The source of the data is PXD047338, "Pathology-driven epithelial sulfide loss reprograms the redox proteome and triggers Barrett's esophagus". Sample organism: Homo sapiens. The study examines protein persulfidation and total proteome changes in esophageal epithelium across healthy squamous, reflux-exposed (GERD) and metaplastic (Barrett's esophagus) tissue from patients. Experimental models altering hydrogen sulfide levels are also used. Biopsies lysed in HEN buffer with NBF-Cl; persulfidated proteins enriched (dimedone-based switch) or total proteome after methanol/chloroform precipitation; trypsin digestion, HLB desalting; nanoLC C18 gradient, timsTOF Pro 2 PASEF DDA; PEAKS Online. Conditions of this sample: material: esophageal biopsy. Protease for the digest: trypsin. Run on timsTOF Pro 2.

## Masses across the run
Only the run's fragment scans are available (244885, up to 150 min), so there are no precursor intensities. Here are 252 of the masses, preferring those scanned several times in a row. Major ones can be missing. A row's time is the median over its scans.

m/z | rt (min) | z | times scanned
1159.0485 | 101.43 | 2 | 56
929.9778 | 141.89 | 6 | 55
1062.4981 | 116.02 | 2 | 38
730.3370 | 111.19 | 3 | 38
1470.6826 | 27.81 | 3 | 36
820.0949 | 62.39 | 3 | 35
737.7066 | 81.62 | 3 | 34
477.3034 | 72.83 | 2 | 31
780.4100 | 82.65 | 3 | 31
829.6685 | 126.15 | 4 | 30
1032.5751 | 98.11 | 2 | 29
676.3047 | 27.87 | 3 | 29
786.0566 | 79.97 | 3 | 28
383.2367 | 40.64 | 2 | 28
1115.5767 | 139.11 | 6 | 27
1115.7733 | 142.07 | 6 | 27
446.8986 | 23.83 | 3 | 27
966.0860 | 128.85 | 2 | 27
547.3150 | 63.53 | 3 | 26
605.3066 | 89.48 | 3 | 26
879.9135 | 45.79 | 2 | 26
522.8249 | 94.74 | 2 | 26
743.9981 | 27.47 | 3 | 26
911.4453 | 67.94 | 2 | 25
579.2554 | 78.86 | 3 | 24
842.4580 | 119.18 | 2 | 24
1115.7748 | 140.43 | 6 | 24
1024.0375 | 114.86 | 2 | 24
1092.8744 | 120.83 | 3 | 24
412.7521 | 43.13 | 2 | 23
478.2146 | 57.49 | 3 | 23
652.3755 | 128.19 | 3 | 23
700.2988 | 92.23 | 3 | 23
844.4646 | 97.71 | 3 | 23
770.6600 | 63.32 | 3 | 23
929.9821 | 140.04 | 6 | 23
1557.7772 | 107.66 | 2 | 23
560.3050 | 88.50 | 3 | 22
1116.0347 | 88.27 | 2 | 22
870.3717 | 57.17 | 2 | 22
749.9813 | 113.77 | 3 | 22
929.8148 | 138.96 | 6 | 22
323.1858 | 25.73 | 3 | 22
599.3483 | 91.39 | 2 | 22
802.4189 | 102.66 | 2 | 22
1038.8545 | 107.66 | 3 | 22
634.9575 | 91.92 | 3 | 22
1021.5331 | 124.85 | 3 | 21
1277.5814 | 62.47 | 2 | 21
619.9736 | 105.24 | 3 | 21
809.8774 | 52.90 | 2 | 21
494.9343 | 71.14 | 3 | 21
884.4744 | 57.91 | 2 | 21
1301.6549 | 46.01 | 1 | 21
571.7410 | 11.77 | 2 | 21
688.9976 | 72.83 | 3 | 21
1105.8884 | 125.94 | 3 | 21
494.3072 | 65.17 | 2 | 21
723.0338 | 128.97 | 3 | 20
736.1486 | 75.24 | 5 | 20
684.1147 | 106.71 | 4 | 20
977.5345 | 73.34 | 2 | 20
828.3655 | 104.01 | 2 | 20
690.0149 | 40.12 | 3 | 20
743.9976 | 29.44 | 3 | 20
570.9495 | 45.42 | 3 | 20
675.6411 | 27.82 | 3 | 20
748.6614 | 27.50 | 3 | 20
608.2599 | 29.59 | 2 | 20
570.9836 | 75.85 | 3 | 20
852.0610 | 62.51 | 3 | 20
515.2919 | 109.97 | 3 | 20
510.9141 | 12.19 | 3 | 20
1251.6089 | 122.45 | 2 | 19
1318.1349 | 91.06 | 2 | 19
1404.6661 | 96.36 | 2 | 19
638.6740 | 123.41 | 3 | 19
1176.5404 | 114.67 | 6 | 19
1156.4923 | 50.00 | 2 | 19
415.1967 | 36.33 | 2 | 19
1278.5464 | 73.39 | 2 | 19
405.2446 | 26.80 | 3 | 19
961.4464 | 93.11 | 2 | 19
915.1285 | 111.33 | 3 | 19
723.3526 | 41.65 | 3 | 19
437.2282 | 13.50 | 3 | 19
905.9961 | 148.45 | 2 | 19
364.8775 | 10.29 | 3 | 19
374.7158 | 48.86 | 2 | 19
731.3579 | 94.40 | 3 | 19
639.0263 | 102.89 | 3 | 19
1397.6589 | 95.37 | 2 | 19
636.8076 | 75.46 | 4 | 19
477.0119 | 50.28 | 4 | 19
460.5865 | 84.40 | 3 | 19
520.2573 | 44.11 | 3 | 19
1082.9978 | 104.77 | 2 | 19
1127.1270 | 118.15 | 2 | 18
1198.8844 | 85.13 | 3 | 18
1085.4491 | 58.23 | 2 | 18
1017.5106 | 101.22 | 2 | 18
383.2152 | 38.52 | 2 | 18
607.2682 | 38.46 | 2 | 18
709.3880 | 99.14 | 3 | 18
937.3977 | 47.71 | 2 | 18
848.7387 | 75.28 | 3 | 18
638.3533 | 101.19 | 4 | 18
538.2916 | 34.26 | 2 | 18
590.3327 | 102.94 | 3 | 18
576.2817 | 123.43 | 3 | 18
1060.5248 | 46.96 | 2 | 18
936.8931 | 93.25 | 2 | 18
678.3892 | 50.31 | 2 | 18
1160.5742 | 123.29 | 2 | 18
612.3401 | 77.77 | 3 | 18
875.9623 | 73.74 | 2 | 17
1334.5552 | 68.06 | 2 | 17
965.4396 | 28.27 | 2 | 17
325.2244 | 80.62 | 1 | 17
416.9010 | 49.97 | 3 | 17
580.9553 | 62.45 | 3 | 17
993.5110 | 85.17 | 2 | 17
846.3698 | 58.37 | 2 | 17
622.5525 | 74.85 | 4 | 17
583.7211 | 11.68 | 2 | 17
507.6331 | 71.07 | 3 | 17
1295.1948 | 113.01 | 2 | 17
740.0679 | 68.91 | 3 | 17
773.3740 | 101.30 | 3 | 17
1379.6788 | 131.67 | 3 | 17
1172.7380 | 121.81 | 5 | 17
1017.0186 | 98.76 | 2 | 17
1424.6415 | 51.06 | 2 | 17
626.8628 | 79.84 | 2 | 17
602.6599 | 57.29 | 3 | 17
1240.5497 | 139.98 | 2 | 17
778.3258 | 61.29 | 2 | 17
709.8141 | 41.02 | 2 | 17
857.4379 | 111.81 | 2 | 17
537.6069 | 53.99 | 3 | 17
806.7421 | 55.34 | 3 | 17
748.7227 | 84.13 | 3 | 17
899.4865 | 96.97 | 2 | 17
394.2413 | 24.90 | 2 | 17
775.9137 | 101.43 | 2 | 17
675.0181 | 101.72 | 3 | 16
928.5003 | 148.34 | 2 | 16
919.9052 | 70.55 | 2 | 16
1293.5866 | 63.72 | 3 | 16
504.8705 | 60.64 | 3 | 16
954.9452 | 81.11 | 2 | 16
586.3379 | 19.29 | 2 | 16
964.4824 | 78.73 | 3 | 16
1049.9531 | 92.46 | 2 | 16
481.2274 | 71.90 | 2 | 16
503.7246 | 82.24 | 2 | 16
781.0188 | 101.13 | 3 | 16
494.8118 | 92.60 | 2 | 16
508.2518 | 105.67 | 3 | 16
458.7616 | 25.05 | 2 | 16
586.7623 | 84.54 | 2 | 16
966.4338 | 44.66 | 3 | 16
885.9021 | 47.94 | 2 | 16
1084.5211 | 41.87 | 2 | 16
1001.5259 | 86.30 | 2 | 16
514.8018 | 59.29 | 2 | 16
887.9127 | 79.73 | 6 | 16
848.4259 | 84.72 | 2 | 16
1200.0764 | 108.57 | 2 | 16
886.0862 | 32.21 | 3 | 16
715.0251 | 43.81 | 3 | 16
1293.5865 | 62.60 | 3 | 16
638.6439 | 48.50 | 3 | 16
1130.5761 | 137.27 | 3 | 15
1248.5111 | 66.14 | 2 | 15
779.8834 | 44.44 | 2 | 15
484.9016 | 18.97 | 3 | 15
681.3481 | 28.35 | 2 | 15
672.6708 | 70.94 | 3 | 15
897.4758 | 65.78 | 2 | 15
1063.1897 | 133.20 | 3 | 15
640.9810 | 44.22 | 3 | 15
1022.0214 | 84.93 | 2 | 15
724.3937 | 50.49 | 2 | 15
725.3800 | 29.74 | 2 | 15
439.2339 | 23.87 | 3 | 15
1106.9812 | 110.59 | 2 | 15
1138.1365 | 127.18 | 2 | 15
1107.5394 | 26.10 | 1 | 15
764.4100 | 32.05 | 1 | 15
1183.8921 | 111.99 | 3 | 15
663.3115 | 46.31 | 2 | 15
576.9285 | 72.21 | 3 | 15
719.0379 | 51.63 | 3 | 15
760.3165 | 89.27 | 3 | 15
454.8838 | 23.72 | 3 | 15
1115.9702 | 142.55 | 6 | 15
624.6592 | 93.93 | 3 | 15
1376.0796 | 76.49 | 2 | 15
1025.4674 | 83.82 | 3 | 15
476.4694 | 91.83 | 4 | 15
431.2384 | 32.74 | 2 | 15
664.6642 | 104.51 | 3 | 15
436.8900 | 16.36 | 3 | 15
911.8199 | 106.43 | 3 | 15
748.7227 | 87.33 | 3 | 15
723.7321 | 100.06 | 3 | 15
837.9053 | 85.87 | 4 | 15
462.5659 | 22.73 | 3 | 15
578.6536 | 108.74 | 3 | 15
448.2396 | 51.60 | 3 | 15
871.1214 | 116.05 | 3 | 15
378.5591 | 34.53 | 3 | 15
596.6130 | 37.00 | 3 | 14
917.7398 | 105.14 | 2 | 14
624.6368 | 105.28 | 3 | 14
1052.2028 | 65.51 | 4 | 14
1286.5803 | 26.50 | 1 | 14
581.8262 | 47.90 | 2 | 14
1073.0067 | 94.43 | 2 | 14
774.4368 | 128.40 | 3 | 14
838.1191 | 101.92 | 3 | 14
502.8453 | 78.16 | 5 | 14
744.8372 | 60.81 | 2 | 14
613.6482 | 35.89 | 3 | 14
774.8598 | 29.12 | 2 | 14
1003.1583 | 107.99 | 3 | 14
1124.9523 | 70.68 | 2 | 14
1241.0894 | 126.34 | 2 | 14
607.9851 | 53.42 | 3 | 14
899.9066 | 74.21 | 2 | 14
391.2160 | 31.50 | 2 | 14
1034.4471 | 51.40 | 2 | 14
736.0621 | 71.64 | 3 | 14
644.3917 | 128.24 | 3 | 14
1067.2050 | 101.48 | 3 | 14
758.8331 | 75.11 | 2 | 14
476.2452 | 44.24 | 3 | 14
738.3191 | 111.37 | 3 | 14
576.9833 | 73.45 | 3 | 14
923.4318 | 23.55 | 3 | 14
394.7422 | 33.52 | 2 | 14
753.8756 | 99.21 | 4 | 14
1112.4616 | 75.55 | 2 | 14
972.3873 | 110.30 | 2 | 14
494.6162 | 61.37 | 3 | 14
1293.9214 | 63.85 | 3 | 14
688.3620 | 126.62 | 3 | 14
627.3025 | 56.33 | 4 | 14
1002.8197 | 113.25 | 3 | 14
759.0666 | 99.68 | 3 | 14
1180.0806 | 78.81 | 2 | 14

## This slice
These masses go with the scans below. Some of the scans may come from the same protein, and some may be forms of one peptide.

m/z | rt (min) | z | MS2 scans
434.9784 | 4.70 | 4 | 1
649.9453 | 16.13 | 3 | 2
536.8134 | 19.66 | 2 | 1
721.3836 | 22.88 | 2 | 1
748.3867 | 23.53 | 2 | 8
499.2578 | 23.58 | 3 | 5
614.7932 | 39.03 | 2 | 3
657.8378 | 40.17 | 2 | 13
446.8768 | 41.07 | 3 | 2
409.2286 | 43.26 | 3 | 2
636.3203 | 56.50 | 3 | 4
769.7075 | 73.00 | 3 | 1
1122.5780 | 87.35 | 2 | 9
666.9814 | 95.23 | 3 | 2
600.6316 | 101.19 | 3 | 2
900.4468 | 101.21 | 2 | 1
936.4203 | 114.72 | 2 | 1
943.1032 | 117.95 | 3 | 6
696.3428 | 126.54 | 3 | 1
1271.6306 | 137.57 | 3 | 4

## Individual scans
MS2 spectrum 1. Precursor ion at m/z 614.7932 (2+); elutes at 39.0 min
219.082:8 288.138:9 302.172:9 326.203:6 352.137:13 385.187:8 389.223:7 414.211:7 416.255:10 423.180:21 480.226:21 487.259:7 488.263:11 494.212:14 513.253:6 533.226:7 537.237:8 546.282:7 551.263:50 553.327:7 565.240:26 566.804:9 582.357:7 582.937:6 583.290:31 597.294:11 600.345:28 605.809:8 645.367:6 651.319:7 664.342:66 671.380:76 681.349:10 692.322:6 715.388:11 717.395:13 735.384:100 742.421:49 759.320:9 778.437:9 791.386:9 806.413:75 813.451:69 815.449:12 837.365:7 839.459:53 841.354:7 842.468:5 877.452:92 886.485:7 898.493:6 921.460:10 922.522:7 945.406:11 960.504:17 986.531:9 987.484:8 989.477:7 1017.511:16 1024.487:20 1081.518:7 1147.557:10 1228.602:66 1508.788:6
Labelled peaks: y7 (735.384); y9 (877.452); y8 (806.413); y6 (664.342); y5 (551.263); y8-CH4SO (742.421); y6-CH4SO (600.345); b6 (565.240); y4 (480.226); y10 (1024.487); y11-CH4SO (1017.511); b5 (494.212); b3 (352.137); y11 (1081.518)
Potential peptides:
1. FGM[+15.9949]AAALAGTM[+15.9949]R (prob. 0.99)

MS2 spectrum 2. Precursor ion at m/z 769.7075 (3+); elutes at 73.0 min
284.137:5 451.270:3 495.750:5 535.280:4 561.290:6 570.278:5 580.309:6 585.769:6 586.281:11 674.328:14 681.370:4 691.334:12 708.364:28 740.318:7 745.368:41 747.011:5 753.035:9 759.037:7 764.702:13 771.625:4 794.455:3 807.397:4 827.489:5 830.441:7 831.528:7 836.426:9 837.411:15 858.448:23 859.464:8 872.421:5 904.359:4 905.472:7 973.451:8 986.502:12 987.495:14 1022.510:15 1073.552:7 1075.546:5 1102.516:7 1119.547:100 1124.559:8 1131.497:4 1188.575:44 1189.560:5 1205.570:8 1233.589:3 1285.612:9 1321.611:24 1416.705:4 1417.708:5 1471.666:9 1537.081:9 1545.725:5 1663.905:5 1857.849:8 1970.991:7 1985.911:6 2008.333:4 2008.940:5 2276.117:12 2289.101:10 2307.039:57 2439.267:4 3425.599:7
Labelled peaks: y8 (1119.547); b11 (1188.575); b7 (745.368); y5 (708.364); y10 (1321.611); b8 (858.448); y7 (1022.510); b6 (674.328); b9 (986.502); y5-NH3 (691.334); b11-NH3 2+ (586.281); b12 (1285.612); y6 (836.426); b10 (1073.552); y8-NH3 (1102.516); y4 (580.309); y12-NH3 (1545.725); PW internal (284.137); b7-CH4SO (681.370); y3 (451.270); b8-CH4SO (794.455)
Potential peptides:
1. IREGM[+15.9949]AALQSDPWQQELYR (prob. 0.99)

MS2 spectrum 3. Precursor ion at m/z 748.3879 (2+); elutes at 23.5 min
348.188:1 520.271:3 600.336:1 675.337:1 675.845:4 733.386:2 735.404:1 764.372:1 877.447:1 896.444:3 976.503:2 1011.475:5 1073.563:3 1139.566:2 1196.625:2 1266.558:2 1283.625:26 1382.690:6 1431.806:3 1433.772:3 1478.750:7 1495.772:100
Labelled peaks: precursor (1495.772); y12 (1283.625); y13 (1382.690); y9 (1011.475); y8 (896.444); y5 (520.271); b9 (976.503); y10 (1139.566); y7 (733.386); b13 2+ (675.337); b8 (877.447); b6 (600.336); y3 (348.188)
Potential peptides:
1. IVSGKDYNVTANSK (prob. 0.99)

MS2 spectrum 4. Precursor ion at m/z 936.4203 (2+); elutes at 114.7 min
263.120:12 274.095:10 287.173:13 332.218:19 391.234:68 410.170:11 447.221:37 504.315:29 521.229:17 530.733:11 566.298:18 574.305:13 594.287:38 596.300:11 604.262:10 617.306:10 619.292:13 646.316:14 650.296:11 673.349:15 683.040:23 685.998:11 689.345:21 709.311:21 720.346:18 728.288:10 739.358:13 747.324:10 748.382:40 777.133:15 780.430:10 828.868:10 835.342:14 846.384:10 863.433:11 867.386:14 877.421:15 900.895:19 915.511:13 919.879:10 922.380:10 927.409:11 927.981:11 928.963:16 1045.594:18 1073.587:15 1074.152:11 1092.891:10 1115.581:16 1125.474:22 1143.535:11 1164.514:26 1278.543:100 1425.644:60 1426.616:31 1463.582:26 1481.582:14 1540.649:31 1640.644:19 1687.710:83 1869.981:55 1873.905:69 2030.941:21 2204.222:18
Labelled peaks: y11 (1278.543); y14 (1687.710); y3 (391.234); y12 (1425.644); y6 (748.382); b5 (594.287); b4 (447.221); y13 (1540.649); y4 (504.315); b13-H2O (1463.582); b6 (709.311); y15 2+ (900.895); a5 (566.298); y7 (877.421); b13 (1481.582); y14-H2O 2+ (835.342); precursor-H2O 2+ (927.409); FDF internal (410.170)
Potential peptides:
1. ALFDFN[+0.9840]GNDEEDLPFK (prob. 0.80)
2. ALFDFNGN[+0.9840]DEEDLPFK (prob. 0.20)
The fragments leave the site open.

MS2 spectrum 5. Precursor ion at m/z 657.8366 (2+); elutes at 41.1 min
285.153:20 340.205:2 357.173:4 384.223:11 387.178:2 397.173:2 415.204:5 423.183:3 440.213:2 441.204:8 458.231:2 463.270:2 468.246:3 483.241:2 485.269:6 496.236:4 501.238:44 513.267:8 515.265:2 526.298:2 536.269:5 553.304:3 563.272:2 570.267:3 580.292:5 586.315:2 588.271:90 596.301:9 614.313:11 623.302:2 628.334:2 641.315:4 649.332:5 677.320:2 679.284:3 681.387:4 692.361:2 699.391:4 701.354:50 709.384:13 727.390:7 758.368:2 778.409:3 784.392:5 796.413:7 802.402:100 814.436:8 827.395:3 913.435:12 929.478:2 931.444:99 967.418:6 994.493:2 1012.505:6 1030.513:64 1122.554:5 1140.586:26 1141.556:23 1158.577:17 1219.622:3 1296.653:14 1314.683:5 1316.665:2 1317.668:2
Labelled peaks: y8 (802.402); y9 (931.444); y6 (588.271); y10 (1030.513); y7 (701.354); y5 (501.238); y11-NH3 (1141.556); b3 (285.153); y11 (1158.577); b7-H2O (709.384); y9-H2O (913.435); b6 (614.313); b4 (384.223); b6-H2O (596.301); b8 (814.436); b5 (513.267); b8-H2O (796.413); b7 (727.390); y10-H2O (1012.505); a5 (485.269); y8-H2O (784.392); QVE internal (357.173); b5-NH3 (496.236); y6-H2O (570.267); a6 (586.315)
Potential peptides:
1. GVQVETISPGDGR (prob. 0.99)

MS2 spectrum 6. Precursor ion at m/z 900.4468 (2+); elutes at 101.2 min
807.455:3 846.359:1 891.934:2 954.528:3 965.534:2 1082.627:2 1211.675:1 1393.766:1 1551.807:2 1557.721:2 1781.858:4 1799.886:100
Labelled peaks: precursor (1799.886); y8 (954.528); precursor-NH3 2+ (891.934); y9 (1082.627); b7 (846.359); y10 (1211.675)
Potential peptides:
1. WGTDEEKFITIFGTR (prob. 0.60)

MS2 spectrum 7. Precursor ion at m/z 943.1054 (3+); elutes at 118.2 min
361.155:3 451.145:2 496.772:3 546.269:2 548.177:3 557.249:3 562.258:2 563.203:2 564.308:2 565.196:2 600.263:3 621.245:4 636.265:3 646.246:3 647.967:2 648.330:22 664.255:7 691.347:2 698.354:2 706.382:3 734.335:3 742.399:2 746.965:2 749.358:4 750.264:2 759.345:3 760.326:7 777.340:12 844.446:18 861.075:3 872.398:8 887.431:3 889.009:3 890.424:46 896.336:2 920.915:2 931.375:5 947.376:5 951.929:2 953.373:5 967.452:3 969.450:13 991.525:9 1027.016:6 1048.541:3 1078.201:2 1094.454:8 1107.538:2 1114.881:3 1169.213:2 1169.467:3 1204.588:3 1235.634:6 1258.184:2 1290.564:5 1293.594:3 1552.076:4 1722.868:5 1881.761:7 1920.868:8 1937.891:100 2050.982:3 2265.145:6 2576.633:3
Labelled peaks: y17 (1937.891); b8 (890.424); y5 (648.330); y7 (844.446); y17 2+ (969.450); b7 (777.340); y8 (991.525); b8-H2O (872.398); y17-NH3 (1920.868); b6 (664.255); b7-NH3 (760.326); b6-H2O (646.246); a6 (636.265); b7-H2O (759.345); b6-CH4SO (600.263); M[+15.9949]NV internal (361.155); y18 (2050.982); b4 (451.145); y16 2+ (920.915); y11 2+ (691.347); b5 (565.196)
Potential peptides:
1. SSEM[+15.9949]NVLIPTEGGDFNEFPVPEQFK (prob. 0.90)

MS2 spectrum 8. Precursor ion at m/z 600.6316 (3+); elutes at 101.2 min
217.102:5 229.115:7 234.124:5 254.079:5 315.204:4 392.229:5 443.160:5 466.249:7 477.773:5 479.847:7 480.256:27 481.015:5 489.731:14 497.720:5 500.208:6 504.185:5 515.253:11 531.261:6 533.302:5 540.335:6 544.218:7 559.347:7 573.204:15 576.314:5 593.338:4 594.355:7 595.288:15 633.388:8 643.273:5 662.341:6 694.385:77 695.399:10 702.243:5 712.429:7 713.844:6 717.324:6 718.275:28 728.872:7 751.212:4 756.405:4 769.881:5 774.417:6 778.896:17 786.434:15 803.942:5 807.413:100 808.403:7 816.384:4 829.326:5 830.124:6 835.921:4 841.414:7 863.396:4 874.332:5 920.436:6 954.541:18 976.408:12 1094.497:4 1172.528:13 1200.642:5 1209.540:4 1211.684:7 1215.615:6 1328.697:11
Labelled peaks: y14 2+ (807.413); y6 (694.385); b6 (718.275); y4 (480.256); y8 (954.541); y13 2+ (778.896); b10-H2O 2+ (595.288); b8-NH3 (976.408); y10 (1211.684); y11-NH3 2+ (662.341); y5-NH3 (576.314); b7-NH3 (829.326); y13-H2O 2+ (769.881); y8 2+ (477.773); y9-NH3 2+ (533.302); y5 (593.338)
Potential peptides:
1. WGTDEEKFITIFGTR (prob. 0.99)

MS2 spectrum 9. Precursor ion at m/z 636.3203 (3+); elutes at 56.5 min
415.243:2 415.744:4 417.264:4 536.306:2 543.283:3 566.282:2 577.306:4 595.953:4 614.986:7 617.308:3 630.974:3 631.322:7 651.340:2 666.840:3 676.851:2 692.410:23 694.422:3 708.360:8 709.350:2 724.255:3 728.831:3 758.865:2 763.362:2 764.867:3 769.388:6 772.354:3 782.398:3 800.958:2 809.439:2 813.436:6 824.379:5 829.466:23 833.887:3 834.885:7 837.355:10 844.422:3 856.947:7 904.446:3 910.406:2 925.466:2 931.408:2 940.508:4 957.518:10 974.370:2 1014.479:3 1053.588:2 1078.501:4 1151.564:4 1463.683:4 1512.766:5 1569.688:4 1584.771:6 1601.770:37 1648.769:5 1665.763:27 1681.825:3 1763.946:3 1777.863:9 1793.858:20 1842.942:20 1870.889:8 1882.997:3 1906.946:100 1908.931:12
Labelled peaks: precursor (1906.946); b14-H2O (1601.770); y14 (1665.763); y7 (829.466); y6 (692.410); y15 (1793.858); y8 (957.518); b7 (837.355); precursor-CH4SO 3+ (614.986); y14-H2O 2+ (824.379); y14-NH3 (1648.769); y8-NH3 (940.508); b9 (1078.501); y3-H2O (417.264); y11 2+ (666.840); y9-NH3 (1053.588); y7 2+ (415.243)
Potential peptides:
1. LKGEM[+15.9949]M[+15.9949]DLQHGSLFLR (prob. 0.90)

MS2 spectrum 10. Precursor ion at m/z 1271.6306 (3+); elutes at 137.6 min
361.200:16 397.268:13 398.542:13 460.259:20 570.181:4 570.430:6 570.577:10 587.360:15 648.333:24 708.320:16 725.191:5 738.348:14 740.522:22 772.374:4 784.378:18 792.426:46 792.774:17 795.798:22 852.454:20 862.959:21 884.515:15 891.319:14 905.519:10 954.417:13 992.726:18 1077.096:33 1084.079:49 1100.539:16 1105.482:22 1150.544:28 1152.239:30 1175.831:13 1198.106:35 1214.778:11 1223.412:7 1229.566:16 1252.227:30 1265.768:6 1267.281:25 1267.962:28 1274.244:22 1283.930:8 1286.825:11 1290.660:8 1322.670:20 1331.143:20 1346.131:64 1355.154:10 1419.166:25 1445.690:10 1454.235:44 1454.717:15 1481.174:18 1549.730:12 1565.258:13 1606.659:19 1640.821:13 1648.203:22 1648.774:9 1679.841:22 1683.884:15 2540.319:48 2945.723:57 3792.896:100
Labelled peaks: b25-H2O 2+ (1346.131); y7 (792.426); b22 2+ (1198.106); b26 2+ (1419.166); b8 (884.515); b27 2+ (1454.717); b25 2+ (1355.154); b27-H2O 2+ (1445.690); y8 (905.519); y12 (1290.660)
Potential peptides:
1. M[+15.9949]LVVLLQAN[+0.9840]RDPDAGIDEAQVEQDAQALFQAGELK (prob. 0.20)
2. M[+15.9949]LVVLLQANRDPDAGIDEAQ[+0.9840]VEQDAQALFQAGELK (prob. 0.10)
3. MLVVLLQAN[+0.9840]RDP[+15.9949]DAGIDEAQVEQDAQALFQAGELK (prob. 0.10)
4. M[+15.9949]LVVLLQANRDPDAGIDEAQVEQ[+0.9840]DAQALFQAGELK (prob. 0.05)
The fragments leave the site open.

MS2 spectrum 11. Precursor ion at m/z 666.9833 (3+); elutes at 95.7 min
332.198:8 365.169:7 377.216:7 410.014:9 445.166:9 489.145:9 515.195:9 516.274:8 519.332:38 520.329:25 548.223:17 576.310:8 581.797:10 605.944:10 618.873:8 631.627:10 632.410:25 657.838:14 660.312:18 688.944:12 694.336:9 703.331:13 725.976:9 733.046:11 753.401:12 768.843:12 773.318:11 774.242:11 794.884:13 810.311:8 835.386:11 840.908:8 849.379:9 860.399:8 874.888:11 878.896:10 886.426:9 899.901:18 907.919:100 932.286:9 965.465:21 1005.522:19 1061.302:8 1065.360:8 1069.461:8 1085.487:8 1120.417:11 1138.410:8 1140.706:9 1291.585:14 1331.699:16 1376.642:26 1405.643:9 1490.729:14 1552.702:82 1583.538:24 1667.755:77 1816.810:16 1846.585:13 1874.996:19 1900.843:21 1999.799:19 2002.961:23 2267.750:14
Labelled peaks: y15 2+ (907.919); y13 (1552.702); y14 (1667.755); y4 (519.332); y5 (632.410); y8 (1005.522); y12 2+ (703.331); DEED internal (489.145); y12-H2O 2+ (694.336); y12 (1405.643); b3 (332.198)
Potential peptides:
1. ALFDFNGNDEEDLPFKK (prob. 0.90)

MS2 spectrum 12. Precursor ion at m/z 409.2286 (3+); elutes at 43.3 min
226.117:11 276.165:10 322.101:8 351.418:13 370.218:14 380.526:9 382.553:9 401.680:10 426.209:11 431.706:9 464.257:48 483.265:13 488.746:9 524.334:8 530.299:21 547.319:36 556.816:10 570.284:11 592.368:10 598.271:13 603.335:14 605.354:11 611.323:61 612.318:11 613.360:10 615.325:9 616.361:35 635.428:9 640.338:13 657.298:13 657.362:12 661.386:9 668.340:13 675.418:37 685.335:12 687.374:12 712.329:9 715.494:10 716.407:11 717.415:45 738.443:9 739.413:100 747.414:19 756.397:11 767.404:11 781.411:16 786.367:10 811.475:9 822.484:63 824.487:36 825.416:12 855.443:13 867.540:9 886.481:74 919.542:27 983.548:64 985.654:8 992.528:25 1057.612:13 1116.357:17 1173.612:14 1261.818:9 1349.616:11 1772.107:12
Labelled peaks: y6 (739.413); y7 (886.481); y8 (983.548); y5 (611.323); y4 (464.257); y6-CH4SO (675.418); y8-CH4SO (919.542); y6 2+ (370.218); b2-NH3 (226.117)
Potential peptides:
1. NKPFKFM[+15.9949]LGK (prob. 0.99)

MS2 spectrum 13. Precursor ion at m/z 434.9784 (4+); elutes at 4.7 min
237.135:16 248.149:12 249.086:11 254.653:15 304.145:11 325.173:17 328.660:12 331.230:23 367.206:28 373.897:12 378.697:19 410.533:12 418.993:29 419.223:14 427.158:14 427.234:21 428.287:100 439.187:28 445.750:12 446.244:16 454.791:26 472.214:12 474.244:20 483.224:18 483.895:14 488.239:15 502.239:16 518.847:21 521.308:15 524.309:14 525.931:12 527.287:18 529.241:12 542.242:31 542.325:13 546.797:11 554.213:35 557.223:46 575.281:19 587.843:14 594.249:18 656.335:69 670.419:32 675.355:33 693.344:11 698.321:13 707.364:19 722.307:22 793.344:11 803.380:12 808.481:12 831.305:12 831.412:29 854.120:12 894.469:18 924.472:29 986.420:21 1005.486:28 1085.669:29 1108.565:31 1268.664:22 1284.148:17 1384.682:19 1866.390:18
Labelled peaks: y4 (428.287); b5 (554.213); y12-CH4SO 2+ (675.355); y6 (670.419); b4 (439.187); y3 (331.230); y12 2+ (707.364); b2 (237.135); y8-NH3 2+ (446.244); y5 (542.325)
Potential peptides:
1. HVSDDM[+15.9949]KTHKNPALK (prob. 0.90)

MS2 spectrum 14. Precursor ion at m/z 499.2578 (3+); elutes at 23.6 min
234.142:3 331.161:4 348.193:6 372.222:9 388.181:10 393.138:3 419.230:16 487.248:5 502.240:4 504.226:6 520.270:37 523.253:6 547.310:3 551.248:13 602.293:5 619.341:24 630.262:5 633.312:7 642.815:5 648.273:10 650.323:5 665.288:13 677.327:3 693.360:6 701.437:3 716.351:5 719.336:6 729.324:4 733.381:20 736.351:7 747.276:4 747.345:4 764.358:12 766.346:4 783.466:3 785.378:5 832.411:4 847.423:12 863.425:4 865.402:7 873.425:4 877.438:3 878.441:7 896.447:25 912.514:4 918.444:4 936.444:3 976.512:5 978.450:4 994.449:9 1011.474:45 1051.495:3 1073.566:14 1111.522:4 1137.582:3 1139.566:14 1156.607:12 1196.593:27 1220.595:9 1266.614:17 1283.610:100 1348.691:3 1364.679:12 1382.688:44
Same neutral mass as scan 3, in a different charge state and at about the same time. The peaks in common include that scan's y3, y5, y7, y8, y9, y10, y12 and y13.
Labelled peaks: y12 (1283.610); y9 (1011.474); y13 (1382.688); y5 (520.270); y11 (1196.593); y8 (896.447); y6 (619.341); y7 (733.381); y12-NH3 (1266.614); y4 (419.230); y10 (1139.566); y13-H2O (1364.679); SGKD internal (388.181); y9-NH3 (994.449); y12-H2O 2+ (633.312); y8-H2O (878.441); y3 (348.193); y7-NH3 (716.351); b9 (976.512); y3-NH3 (331.161); y2 (234.142); DYN internal (393.138); b8 (877.438)
Potential peptides:
1. IVSGKDYNVTANSK (prob. 0.99)
Probable second peptide in the scan: FKM[+15.9949]PEM[+15.9949]SIKPQK/3 at m/z 499.26, with y3 (372.222); y9 (1073.566); y10 (1220.595); y11 (1348.691)

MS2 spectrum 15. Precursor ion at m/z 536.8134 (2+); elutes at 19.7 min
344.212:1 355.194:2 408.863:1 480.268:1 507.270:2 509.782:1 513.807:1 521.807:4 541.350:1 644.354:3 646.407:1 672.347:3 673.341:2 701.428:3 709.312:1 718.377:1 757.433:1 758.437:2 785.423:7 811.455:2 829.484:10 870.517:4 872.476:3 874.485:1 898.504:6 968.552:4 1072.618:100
Labelled peaks: precursor (1072.618); y8 (829.484); b8 (785.423); b9 (898.504); a9 (870.517); y9-NH3 (968.552); b7 (672.347); y7 (701.428); a8 (757.433)
Potential peptides:
1. SRQGSGVILR (prob. 0.99)

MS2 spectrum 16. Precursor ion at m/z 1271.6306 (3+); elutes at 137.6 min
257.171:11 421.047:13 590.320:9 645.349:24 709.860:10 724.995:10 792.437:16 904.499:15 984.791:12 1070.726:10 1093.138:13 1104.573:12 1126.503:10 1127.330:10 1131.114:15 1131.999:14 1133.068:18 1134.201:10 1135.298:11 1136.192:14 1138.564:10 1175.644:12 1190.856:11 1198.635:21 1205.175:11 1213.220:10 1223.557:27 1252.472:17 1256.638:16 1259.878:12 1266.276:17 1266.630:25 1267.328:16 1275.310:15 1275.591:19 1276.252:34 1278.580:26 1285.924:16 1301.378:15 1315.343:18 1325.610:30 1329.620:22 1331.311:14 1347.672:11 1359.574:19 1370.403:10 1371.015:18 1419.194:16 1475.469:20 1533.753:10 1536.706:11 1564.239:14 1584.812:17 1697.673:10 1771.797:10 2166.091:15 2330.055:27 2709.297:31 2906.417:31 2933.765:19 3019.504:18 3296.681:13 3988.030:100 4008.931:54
Labelled peaks: y23 2+ (1223.557); y6 (645.349); y25 2+ (1329.620); b21 2+ (1133.068); y7 (792.437); b20 (2166.091); y29 2+ (1564.239); y11 (1175.644); y13 2+ (709.860)
Potential peptides:
1. M[+15.9949]LVVLLQANRDPDAGIDEAQVEQDAQALFQAGELK at M+1 (prob. 0.30)

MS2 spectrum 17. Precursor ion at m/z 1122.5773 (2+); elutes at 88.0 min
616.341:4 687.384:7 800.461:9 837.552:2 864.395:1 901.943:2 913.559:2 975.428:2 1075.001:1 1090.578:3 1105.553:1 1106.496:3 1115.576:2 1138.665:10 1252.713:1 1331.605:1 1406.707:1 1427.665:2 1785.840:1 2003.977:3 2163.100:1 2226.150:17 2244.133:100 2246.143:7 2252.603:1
Labelled peaks: precursor (2244.133); y10 (1138.665); y7 (800.461); y6 (687.384); y5 (616.341); b9 (1106.496); precursor-CH4SO 2+ (1090.578); b8-NH3 (975.428); y8 (913.559); y15 2+ (901.943); b12-NH3 (1427.665); y15-NH3 (1785.840); b11 (1331.605); b7 (864.395); y11 (1252.713)
Potential peptides:
1. QLTVQM[+15.9949]M[+15.9949]QNPQILAALQER (prob. 0.90)

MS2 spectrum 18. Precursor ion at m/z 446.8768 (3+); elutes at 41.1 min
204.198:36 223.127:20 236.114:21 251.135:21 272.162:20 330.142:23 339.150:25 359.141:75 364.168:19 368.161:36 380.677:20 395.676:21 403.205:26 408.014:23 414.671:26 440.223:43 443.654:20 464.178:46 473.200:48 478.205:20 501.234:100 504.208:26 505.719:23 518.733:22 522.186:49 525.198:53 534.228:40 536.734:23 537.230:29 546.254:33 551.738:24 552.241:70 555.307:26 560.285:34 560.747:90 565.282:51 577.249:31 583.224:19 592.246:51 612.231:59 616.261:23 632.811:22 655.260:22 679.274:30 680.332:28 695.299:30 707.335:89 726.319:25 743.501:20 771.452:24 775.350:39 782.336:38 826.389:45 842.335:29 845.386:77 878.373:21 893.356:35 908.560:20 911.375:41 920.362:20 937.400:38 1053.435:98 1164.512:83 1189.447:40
Labelled peaks: b12 (1164.512); y6 (612.231); y5 (525.198); y9-H2O (937.400); y10-H2O 2+ (518.733); y9 2+ (478.205)
Potential peptides:
1. GVQVETISPGDGR, carrying an aluminium ion in place of three protons (+23.958 Da) at an undetermined site (prob. 0.40)

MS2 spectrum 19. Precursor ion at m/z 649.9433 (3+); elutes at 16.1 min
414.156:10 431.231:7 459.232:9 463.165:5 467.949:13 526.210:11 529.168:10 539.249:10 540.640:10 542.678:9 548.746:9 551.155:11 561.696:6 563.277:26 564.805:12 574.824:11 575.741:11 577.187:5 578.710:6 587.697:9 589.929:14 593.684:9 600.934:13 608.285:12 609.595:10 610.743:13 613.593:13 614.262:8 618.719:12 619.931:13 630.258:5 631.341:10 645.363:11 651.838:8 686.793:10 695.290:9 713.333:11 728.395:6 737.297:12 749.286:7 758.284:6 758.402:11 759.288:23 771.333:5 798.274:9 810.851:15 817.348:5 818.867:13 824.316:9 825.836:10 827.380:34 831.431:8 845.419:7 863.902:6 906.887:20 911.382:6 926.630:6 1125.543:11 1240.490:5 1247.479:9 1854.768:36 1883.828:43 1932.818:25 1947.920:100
Labelled peaks: y14 2+ (827.380); y9 2+ (563.277); b7-CH4SO (759.288); y14-NH3 2+ (818.867); y15 3+ (600.934); y9 (1125.543); y5 (645.363); y11 2+ (713.333); b10-H2O 2+ (578.710)
Potential peptides:
1. M[+15.9949]M[+15.9949]NGGHYTYSENRVEK (prob. 0.90)

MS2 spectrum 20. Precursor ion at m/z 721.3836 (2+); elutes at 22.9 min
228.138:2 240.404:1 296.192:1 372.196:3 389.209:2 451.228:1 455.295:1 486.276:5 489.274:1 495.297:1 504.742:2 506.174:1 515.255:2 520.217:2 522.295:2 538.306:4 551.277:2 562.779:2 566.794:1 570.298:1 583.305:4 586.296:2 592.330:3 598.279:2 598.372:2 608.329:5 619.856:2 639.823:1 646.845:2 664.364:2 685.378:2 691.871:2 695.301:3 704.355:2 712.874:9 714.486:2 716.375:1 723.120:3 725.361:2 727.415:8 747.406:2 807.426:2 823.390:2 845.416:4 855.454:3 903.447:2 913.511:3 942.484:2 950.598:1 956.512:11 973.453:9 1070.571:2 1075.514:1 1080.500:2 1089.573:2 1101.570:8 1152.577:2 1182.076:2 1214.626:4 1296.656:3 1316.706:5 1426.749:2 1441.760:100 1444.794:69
Labelled peaks: precursor (1441.760); b8 (956.512); precursor-NH3 2+ (712.874); y8 (973.453); y9 (1101.570); y4 (486.276); y10 (1214.626); b7 (855.454); y11 2+ (664.364); y9 2+ (551.277); b2 (228.138); y3 (389.209); b11-NH3 2+ (639.823); y5-NH3 (570.298)
Potential peptides:
1. NLLKEEQTPQNK (prob. 0.99)

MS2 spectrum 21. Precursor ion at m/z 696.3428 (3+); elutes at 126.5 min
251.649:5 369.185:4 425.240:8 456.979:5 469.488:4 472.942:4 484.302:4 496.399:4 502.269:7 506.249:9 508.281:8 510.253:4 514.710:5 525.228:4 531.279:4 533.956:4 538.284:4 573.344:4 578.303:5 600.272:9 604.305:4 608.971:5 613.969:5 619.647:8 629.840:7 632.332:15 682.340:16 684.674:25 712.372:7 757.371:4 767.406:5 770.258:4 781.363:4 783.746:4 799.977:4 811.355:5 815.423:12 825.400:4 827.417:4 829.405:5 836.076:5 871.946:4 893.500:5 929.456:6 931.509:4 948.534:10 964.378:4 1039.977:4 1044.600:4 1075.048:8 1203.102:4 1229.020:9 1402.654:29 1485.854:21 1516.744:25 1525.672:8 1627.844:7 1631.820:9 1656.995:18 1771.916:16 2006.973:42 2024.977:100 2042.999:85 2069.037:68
Labelled peaks: y12 (1402.654); y11 2+ (632.332); y8 (948.534); y16 3+ (619.647); y7 2+ (425.240); y4 2+ (251.649); y8-NH3 (931.509); y9-NH3 (1044.600)
Potential peptides:
1. ETDLLLDDSLVSIFGNRR with an aluminium ion in place of three protons (+23.958 Da); the site is not settled (prob. 0.40)

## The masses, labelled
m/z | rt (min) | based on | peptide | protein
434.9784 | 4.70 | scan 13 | HVSDDM[+15.9949]KTHKNPALK | CAP1
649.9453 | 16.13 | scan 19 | M[+15.9949]M[+15.9949]NGGHYTYSENRVEK | PARK7
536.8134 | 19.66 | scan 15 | SRQGSGVILR | CRK
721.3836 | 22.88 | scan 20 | NLLKEEQTPQNK | LDHA
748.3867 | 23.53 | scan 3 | IVSGKDYNVTANSK | LDHA
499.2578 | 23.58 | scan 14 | IVSGKDYNVTANSK | LDHA
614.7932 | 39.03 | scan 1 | FGM[+15.9949]AAALAGTM[+15.9949]R | ACADVL
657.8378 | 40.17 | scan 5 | GVQVETISPGDGR | FKBP1A
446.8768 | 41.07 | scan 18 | GVQVETISPGDGR with an aluminium ion in place of three protons (+23.958 Da); the site is not settled (only a guess) | FKBP1A, if the peptide is right
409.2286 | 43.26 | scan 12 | NKPFKFM[+15.9949]LGK | FKBP1A (or a close relative)
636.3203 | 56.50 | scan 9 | LKGEM[+15.9949]M[+15.9949]DLQHGSLFLR | LDHA
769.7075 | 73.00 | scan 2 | IREGM[+15.9949]AALQSDPWQQELYR | ACADVL
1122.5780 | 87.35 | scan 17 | QLTVQM[+15.9949]M[+15.9949]QNPQILAALQER | NAP1L1
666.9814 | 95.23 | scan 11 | ALFDFNGNDEEDLPFKK | CRK
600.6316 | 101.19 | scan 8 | WGTDEEKFITIFGTR | ANXA5
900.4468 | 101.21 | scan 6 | WGTDEEKFITIFGTR (uncertain) | ANXA5, if the peptide is right
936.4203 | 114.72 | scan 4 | ALFDFN[+0.9840]GNDEEDLPFK (site uncertain) | CRK
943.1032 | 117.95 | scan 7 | SSEM[+15.9949]NVLIPTEGGDFNEFPVPEQFK | CAP1
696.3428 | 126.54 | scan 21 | ETDLLLDDSLVSIFGNRR with an aluminium ion in place of three protons (+23.958 Da); the site is not settled (only a guess) | PRDX5, if the peptide is right
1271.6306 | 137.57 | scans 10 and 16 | M[+15.9949]LVVLLQANRDPDAGIDEAQVEQDAQALFQAGELK at M+1 (only a guess) | ANXA5, if the peptide is right

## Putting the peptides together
- Scans 1 and 2: 2 peptides of Very long-chain specific acyl-CoA dehydrogenase, mitochondrial (ACADVL, P49748). These scans cover residues 342-353 and 614-632 of its 655 residues.
- Scans 3, 9, 14 and 20: 3 peptides of L-lactate dehydrogenase A chain (LDHA, P00338). These scans cover residues 11-22, 58-73 and 77-90 of its 332 residues.
- Scans 4, 11 and 15: 3 peptides of Adapter molecule crk (CRK, P46108). These scans cover residues 121-130 and 139-155 of its 304 residues.
- Scans 5 and 12: 2 peptides of Peptidyl-prolyl cis-trans isomerase FKBP1A (FKBP1A, P62942). These scans cover residues 2-14 and 44-53 of its 108 residues. 1 of the peptides could also come from a close relative. Scan 18 may belong here too.
- Scans 7 and 13: 2 peptides of Adenylyl cyclase-associated protein 1 (CAP1, Q01518). These scans cover residues 273-287 and 434-458 of its 475 residues.